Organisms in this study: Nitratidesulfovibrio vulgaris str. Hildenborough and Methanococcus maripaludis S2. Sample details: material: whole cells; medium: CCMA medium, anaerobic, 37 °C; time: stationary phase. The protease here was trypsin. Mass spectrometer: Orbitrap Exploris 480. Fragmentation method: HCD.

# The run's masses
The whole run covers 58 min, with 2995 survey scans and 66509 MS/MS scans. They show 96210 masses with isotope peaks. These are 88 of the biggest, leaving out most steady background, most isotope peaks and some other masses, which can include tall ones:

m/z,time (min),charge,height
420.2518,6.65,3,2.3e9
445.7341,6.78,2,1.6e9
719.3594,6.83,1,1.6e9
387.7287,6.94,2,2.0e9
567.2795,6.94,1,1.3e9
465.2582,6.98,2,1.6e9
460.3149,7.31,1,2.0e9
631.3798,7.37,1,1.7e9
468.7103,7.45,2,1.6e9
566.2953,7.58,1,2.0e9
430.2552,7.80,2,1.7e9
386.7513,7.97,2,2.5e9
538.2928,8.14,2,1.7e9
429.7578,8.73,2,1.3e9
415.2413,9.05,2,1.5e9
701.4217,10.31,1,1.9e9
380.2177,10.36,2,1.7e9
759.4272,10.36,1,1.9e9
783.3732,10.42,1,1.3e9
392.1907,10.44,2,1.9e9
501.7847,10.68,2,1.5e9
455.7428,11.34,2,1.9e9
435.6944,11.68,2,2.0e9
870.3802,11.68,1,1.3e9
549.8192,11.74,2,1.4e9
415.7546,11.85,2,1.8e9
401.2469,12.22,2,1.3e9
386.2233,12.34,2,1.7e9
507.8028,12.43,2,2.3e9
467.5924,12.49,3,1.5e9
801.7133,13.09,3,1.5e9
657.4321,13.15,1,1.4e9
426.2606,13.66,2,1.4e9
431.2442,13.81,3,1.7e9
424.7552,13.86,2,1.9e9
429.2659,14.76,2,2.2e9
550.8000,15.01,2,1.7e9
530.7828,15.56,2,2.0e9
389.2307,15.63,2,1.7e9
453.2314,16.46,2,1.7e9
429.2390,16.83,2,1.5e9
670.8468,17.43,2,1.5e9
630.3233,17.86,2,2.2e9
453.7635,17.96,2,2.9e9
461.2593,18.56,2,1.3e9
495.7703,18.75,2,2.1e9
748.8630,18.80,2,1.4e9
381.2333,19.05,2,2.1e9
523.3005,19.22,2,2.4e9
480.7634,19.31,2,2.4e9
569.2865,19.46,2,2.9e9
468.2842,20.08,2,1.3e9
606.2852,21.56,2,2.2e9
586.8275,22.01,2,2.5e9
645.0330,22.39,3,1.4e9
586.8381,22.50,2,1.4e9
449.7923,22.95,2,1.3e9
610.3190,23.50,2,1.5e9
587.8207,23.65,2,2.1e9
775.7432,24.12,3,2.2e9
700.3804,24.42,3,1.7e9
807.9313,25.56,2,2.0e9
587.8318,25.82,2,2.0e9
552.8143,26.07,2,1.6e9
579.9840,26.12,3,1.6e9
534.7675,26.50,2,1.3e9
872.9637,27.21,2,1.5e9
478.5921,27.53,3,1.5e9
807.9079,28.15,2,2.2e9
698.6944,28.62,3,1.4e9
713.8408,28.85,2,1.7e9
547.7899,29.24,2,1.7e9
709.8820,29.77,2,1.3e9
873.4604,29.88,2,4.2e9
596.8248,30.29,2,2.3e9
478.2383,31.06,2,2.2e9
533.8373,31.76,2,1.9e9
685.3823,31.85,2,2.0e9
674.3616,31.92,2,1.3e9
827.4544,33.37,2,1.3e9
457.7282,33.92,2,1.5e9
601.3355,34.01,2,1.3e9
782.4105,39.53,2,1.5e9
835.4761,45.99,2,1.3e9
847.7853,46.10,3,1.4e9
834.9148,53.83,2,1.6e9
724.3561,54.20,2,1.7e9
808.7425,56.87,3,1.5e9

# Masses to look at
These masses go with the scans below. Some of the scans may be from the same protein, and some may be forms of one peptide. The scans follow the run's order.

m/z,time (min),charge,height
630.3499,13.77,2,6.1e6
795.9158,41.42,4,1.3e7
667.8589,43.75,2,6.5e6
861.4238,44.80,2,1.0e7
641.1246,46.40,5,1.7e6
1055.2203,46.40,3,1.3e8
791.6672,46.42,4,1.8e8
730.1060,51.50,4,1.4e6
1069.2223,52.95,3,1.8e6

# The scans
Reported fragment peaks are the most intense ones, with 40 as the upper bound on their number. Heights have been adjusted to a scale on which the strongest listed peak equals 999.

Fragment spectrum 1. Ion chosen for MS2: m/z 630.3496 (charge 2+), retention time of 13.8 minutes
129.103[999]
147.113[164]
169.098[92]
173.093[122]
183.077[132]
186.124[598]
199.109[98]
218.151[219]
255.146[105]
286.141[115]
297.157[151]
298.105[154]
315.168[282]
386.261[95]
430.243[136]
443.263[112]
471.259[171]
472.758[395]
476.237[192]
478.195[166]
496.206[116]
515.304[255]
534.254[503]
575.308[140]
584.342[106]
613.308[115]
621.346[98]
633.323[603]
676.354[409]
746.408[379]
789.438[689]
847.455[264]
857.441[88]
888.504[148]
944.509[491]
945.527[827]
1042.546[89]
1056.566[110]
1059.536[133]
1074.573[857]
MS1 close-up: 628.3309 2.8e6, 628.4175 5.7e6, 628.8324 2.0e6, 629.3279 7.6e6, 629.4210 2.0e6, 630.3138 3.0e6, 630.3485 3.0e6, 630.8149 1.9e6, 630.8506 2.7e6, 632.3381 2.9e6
Call: GKEGVITVEEAK, 99%
Protein: Chaperonin GroEL (groEL, Q72AL6, Nitratidesulfovibrio vulgaris)
Peak identities: y1-H2O = 129.10, y1 = 147.11, b2-NH3 = 169.10, b2 = 186.12, y2 = 218.15, EGV internal = 286.14, b3-H2O = 297.16, b3 = 315.17, a5 = 443.26, b5 = 471.26, y4 = 476.24, y5 = 575.31, b6 = 584.34, prec-H2O++ = 621.35, y6 = 676.35, y7 = 789.44, y8 = 888.50, y9 = 945.53, b10 = 1042.55, y10-H2O = 1056.57, y10 = 1074.57

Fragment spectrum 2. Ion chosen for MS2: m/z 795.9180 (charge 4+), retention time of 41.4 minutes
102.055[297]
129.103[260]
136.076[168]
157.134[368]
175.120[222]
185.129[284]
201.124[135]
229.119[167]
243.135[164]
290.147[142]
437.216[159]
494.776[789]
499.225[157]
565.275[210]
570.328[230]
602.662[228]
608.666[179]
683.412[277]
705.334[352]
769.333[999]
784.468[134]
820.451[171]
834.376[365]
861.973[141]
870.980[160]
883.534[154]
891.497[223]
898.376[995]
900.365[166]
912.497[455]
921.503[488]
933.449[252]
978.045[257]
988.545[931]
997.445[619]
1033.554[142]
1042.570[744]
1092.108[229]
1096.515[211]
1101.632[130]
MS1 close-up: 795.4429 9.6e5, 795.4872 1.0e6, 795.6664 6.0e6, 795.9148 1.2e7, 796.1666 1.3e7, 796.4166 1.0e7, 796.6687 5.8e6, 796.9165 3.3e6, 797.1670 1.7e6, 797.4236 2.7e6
Call: VGKEGVITVEEAKGLETTLEVVEGM[Oxidation]QFDR picked at isotope +1, 99%
Protein: Chaperonin GroEL (groEL, Q72AL6, Nitratidesulfovibrio vulgaris)
Peak identities: immonium E = 102.06, a2 = 129.10, y1 = 175.12, TV internal = 201.12, VE internal = 229.12, LE internal = 243.14, y2 = 290.15, y3 = 437.22, y8++ = 499.23, y4 = 565.28, b6 = 570.33, b7 = 683.41, y6-CH4SO = 705.33, y6 = 769.33, b8 = 784.47, b16++ = 820.45, y7-CH4SO = 834.38, b17-H2O++ = 861.97, b17++ = 870.98, b9 = 883.53, y7 = 898.38, b18-H2O++ = 912.50, b18++ = 921.50, y8-CH4SO = 933.45, b19++ = 978.05, y8 = 997.45, b20-H2O++ = 1033.55, b20++ = 1042.57, b21++ = 1092.11, y9 = 1096.52

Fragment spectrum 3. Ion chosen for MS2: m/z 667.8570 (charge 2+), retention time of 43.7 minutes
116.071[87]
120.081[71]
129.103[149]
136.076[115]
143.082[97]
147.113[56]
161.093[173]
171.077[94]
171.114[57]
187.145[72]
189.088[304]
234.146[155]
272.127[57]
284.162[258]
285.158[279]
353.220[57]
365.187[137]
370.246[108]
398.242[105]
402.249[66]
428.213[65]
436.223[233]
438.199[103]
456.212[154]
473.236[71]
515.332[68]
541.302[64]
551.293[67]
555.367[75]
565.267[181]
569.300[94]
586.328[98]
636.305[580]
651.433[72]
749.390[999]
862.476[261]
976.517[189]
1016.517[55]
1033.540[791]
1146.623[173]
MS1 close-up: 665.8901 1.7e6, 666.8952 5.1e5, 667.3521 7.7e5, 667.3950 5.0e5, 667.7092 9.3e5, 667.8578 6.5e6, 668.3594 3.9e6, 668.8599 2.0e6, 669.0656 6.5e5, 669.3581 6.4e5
Call: STIGNIIAEAMSK, 99%
Protein: Chaperonin GroEL (groEL, Q72AL6, Nitratidesulfovibrio vulgaris)
Peak identities: y1-H2O = 129.10, y1 = 147.11, a2 = 161.09, b2-H2O = 171.08, IG internal = 171.11, b2 = 189.09, y2 = 234.15, AEA internal = 272.13, b3-H2O = 284.16, IGN internal = 285.16, y3 = 365.19, IGNI internal = 398.24, y4 = 436.22, b5-NH3 = 456.21, b5 = 473.24, y5 = 565.27, b6-NH3 = 569.30, b6 = 586.33, y6 = 636.31, y7 = 749.39, y8 = 862.48, y9 = 976.52, y10-NH3 = 1016.52, y10 = 1033.54, y11 = 1146.62

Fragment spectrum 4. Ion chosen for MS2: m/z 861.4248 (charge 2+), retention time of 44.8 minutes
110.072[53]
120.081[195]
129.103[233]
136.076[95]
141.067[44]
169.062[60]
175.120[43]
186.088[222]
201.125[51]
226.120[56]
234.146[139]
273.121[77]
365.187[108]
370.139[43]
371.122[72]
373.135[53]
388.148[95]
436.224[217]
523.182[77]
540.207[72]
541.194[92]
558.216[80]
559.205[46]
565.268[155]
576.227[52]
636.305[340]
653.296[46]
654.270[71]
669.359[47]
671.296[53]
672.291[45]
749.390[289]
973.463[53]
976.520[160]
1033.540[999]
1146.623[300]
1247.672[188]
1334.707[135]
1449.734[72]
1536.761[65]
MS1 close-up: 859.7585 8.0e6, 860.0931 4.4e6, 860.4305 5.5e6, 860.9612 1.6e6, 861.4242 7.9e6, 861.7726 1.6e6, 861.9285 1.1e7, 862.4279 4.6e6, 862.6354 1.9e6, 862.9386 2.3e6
Compared with scan 3, this peptide measures about 387.14 Da heavier. Shared peaks include that scan's y3, y4, y5, y6, y7, y9, y10 and y11. Moved by the same mass: that scan's b2 to 576.23 (b6 here), b6 to 973.46 (b10 here).
Call: ANSDSTIGNIIAEAMSK, 99%
Protein: Chaperonin GroEL (groEL, Q72AL6, Nitratidesulfovibrio vulgaris)
Peak identities: y1-H2O = 129.10, b2-NH3 = 169.06, b2 = 186.09, y2 = 234.15, b3 = 273.12, y3 = 365.19, b4-H2O = 370.14, b4-NH3 = 371.12, b4 = 388.15, y4 = 436.22, b6-H2O = 558.22, b6-NH3 = 559.21, y5 = 565.27, b6 = 576.23, y6 = 636.31, b7-H2O = 671.30, b7-NH3 = 672.29, y7 = 749.39, b10 = 973.46, y9 = 976.52, y10 = 1033.54, y11 = 1146.62, y12 = 1247.67, y13 = 1334.71, y14 = 1449.73, y15 = 1536.76

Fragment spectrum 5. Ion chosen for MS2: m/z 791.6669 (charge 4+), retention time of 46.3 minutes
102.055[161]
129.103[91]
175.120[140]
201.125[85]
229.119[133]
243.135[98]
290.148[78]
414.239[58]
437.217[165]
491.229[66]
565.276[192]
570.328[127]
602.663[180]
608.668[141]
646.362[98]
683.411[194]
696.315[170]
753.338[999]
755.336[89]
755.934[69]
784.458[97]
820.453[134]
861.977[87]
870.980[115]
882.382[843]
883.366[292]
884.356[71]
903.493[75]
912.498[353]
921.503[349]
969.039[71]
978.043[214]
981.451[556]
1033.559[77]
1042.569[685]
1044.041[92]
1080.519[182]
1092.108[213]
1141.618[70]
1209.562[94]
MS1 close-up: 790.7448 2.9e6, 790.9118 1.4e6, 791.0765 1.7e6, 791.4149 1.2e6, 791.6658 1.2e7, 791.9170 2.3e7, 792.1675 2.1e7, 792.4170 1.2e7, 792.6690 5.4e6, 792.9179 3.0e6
Call: VGKEGVITVEEAKGLETTLEVVEGMQFDR, 99%
Protein: Chaperonin GroEL (groEL, Q72AL6, Nitratidesulfovibrio vulgaris)
Peak identities: immonium E = 102.06, a2 = 129.10, y1 = 175.12, TV internal = 201.13, VE internal = 229.12, LE internal = 243.14, y2 = 290.15, b4 = 414.24, y3 = 437.22, y8++ = 491.23, y4 = 565.28, b6 = 570.33, b7 = 683.41, y5 = 696.32, y6 = 753.34, b15++ = 755.93, b8 = 784.46, b16++ = 820.45, b17-H2O++ = 861.98, b17++ = 870.98, y7 = 882.38, b18-H2O++ = 912.50, b18++ = 921.50, b19-H2O++ = 969.04, b19++ = 978.04, y8 = 981.45, b20-H2O++ = 1033.56, b20++ = 1042.57, y9 = 1080.52, b21++ = 1092.11, b11 = 1141.62, y10 = 1209.56

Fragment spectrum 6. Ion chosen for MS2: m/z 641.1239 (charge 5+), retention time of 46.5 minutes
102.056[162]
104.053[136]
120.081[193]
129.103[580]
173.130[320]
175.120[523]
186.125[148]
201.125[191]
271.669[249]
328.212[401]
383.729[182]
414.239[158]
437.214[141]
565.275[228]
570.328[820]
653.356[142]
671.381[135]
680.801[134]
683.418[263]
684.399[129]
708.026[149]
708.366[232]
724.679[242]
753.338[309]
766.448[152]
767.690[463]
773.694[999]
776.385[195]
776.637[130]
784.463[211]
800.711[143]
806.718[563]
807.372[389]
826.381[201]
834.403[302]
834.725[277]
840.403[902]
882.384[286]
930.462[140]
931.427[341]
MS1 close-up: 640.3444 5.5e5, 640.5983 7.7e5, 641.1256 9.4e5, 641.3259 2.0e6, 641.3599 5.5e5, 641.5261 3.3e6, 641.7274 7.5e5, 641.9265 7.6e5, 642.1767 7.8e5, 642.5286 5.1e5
Call: VGKEGVITVEEAKGLETTLEVVEGMQFDR and a potassium ion in place of a proton (+37.956 Da), position not fixed by the fragments, 40%; or something unlisted, 60%
Protein: Chaperonin GroEL (groEL, Q72AL6, Nitratidesulfovibrio vulgaris), if the peptide is right
Peak identities: immonium E = 102.06, immonium M = 104.05, immonium F = 120.08, a2 = 129.10, TV-CO internal = 173.13, y1 = 175.12, GK internal = 186.13, TV internal = 201.13, b8-H2O++ = 383.73, b4 = 414.24, y3 = 437.21, y4 = 565.28, b6 = 570.33, y11++ = 680.80, b7 = 683.42, b20+++ = 708.03, b20+++ isotope = 708.37, y6 = 753.34, b8-H2O = 766.45, y20+++ = 773.69, b8 = 784.46, y21+++ = 806.72, y22+++ = 840.40, y7 = 882.38, y16++ = 931.43

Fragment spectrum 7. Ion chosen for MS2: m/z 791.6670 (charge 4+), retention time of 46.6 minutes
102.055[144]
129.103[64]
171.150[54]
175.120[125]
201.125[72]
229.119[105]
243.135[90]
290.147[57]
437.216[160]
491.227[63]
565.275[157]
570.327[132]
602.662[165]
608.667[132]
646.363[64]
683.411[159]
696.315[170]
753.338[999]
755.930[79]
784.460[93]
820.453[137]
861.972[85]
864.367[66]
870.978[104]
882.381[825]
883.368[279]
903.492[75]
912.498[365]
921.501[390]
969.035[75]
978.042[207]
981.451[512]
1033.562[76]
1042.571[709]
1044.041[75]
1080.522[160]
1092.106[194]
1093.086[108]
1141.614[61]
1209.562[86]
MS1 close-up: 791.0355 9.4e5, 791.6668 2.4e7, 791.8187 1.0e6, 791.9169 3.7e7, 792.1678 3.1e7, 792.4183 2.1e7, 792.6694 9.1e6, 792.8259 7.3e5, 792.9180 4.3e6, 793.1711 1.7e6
The same precursor as scan 5 and at about the same time. Recurring here: scan 5's y4, y5, y6, y7, y8, y8++, y9 and y10.
Call: VGKEGVITVEEAKGLETTLEVVEGMQFDR, 99%
Protein: Chaperonin GroEL (groEL, Q72AL6, Nitratidesulfovibrio vulgaris)
Peak identities: immonium E = 102.06, a2 = 129.10, y1 = 175.12, TV internal = 201.13, VE internal = 229.12, LE internal = 243.14, y2 = 290.15, y3 = 437.22, y8++ = 491.23, y4 = 565.28, b6 = 570.33, b7 = 683.41, y5 = 696.32, y6 = 753.34, b15++ = 755.93, b8 = 784.46, b16++ = 820.45, b17-H2O++ = 861.97, y7-H2O = 864.37, b17++ = 870.98, y7 = 882.38, b18-H2O++ = 912.50, b18++ = 921.50, b19-H2O++ = 969.04, b19++ = 978.04, y8 = 981.45, b20-H2O++ = 1033.56, b20++ = 1042.57, y9 = 1080.52, b21++ = 1092.11, b11 = 1141.61, y10 = 1209.56

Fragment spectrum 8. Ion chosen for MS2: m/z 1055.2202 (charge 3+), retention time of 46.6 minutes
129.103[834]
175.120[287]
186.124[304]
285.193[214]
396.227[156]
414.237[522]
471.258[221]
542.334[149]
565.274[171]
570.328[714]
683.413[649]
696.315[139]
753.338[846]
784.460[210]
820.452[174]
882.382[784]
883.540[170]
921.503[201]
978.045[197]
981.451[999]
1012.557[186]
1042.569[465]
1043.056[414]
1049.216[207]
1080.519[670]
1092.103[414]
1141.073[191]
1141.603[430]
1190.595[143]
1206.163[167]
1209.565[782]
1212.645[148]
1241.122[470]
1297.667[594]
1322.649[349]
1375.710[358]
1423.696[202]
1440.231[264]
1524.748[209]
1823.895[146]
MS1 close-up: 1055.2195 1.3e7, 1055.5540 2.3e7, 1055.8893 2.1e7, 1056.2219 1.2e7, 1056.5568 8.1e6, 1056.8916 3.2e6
The same neutral mass as scan 7, at another charge and at about the same time. Recurring here: that scan's y1, y4, y5, y6, y7, y8, y9 and y10.
Call: VGKEGVITVEEAKGLETTLEVVEGMQFDR, 99%
Protein: Chaperonin GroEL (groEL, Q72AL6, Nitratidesulfovibrio vulgaris)
Peak identities: a2 = 129.10, y1 = 175.12, GK internal = 186.12, b3 = 285.19, b4-H2O = 396.23, b4 = 414.24, b5 = 471.26, a6 = 542.33, y4 = 565.27, b6 = 570.33, b7 = 683.41, y5 = 696.32, y6 = 753.34, b8 = 784.46, b16++ = 820.45, y7 = 882.38, b18++ = 921.50, b19++ = 978.05, y8 = 981.45, b20++ = 1042.57, prec-H2O+++ = 1049.22, y9 = 1080.52, b21++ = 1092.10, y21++ = 1190.60, b23++ = 1206.16, y10 = 1209.57, b12 = 1212.65, y22++ = 1241.12, y23++ = 1297.67, y11 = 1322.65, y25++ = 1375.71, y12 = 1423.70, y26++ = 1440.23, y13 = 1524.75, y16 = 1823.90

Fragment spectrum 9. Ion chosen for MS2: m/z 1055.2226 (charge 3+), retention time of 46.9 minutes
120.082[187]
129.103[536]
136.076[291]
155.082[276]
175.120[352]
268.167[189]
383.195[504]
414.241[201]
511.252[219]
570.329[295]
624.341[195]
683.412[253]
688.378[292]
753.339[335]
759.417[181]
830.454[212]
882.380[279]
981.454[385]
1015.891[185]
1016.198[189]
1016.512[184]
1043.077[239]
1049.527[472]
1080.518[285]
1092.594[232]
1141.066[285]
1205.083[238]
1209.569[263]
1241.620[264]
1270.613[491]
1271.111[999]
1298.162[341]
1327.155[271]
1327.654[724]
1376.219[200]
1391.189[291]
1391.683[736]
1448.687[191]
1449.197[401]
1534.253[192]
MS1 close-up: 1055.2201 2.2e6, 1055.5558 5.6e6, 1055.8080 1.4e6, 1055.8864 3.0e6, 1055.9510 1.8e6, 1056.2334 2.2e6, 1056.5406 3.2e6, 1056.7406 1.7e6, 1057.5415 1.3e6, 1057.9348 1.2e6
Same neutral mass as scan 7, in a different charge state and at about the same time. The peaks in common include that scan's b6, b7, y1, y6, y7, y8, y9 and y10.
Call: VGKEGVITVEEAKGLETTLEVVEGMQFDR, 90%
Protein: Chaperonin GroEL (groEL, Q72AL6, Nitratidesulfovibrio vulgaris)
Peak identities: immonium F = 120.08, a2 = 129.10, y1 = 175.12, b3-NH3 = 268.17, b4 = 414.24, b6 = 570.33, b7 = 683.41, y6 = 753.34, y7 = 882.38, y8 = 981.45, prec-NH3+++ = 1049.53, y9 = 1080.52, y20++ = 1141.07, y10 = 1209.57

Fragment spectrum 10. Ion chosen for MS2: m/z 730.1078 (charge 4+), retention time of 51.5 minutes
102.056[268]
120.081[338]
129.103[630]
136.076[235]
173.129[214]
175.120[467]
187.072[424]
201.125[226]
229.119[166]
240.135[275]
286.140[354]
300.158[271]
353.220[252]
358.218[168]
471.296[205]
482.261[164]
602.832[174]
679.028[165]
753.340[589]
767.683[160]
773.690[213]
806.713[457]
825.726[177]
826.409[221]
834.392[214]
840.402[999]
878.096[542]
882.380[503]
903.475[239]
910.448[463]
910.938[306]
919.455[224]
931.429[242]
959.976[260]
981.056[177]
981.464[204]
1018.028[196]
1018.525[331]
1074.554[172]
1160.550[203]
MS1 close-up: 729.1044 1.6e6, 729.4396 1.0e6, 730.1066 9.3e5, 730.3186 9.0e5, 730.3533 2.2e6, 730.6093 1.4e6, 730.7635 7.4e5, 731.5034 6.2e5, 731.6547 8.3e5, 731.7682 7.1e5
Call: EGVITVEEAKGLETTLEVVEGMQFDR + a potassium ion in place of a proton (+37.956 Da) (site open), 40%; or something unlisted, 60%
Protein: Chaperonin GroEL (groEL, Q72AL6, Nitratidesulfovibrio vulgaris), if the peptide is right
Peak identities: a1 = 102.06, immonium F = 120.08, TV-CO internal = 173.13, y1 = 175.12, b2 = 187.07, TV internal = 201.13, VE internal = 229.12, b3 = 286.14, b5-H2O = 482.26, y6 = 753.34, y20+++ = 773.69, y21+++ = 806.71, y22+++ = 840.40, y23+++ = 878.10, y7 = 882.38, b9-H2O = 910.45, b17-NH3++ = 910.94, b17++ = 919.46, y16++ = 931.43, b18-H2O++ = 959.98, y8 = 981.46, b19++ = 1018.53

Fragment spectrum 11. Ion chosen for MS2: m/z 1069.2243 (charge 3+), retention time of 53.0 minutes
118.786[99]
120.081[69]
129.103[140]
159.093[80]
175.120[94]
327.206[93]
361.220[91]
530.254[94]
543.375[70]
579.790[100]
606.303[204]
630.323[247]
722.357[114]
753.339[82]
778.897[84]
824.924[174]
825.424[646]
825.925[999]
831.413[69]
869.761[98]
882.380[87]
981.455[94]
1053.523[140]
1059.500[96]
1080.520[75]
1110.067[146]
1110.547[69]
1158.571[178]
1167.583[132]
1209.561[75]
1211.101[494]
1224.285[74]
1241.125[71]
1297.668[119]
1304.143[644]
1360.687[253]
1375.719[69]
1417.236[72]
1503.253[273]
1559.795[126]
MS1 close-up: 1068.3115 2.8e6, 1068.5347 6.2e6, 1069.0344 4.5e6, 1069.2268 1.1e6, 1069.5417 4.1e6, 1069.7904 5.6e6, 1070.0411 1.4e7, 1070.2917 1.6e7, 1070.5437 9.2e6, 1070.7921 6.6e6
Compared with scan 9, this peptide measures about 42.01 Da heavier. Recurring here: scan 9's y1, y6, y7, y8, y9 and y10.
Call: VGK[Acetyl]EGVITVEEAKGLETTLEVVEGMQFDR, 70%; or [Acetyl]-VGKEGVITVEEAKGLETTLEVVEGMQFDR, 15%
Protein: Chaperonin GroEL (groEL, Q72AL6, Nitratidesulfovibrio vulgaris)
Peak identities (first sequence): immonium F = 120.08, a2 = 129.10, y1 = 175.12, b3 = 327.21, y6 = 753.34, y7 = 882.38, y8 = 981.46, y9 = 1080.52, y10 = 1209.56, y22++ = 1241.13, y23++ = 1297.67, y25++ = 1375.72
Further peaks fit a co-eluting peptide: HSIGPNPQNGGVIGDLLWSDLSMEWRDTLSELKPGDVSR (4+), giving y3 = 361.22, b6 = 606.30, y6 = 630.32, b8 = 831.41, b11 = 1059.50, b12 = 1158.57

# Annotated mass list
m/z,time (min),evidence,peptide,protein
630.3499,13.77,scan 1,GKEGVITVEEAK,groEL
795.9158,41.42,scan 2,VGKEGVITVEEAKGLETTLEVVEGM[Oxidation]QFDR picked at isotope +1,groEL
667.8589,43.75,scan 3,STIGNIIAEAMSK,groEL
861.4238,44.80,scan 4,ANSDSTIGNIIAEAMSK,groEL
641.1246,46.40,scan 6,VGKEGVITVEEAKGLETTLEVVEGMQFDR + a potassium ion in place of a proton (+37.956 Da) (site open) (only a guess),"groEL, if the peptide is right"
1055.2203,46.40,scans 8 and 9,VGKEGVITVEEAKGLETTLEVVEGMQFDR,groEL
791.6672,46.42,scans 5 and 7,VGKEGVITVEEAKGLETTLEVVEGMQFDR,groEL
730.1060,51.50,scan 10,"EGVITVEEAKGLETTLEVVEGMQFDR, carrying a potassium ion in place of a proton (+37.956 Da) at an undetermined site (only a guess)","groEL, if the peptide is right"
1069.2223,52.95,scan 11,VGK[Acetyl]EGVITVEEAKGLETTLEVVEGMQFDR (site uncertain),groEL

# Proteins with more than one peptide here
- Scans 1, 2, 3, 4, 5, 7, 8, 9 and 11: 4 peptides of Chaperonin GroEL (groEL, Q72AL6, Nitratidesulfovibrio vulgaris). These scans cover residues 152-197 of its 547 residues. Scans 6 and 10 may belong here too.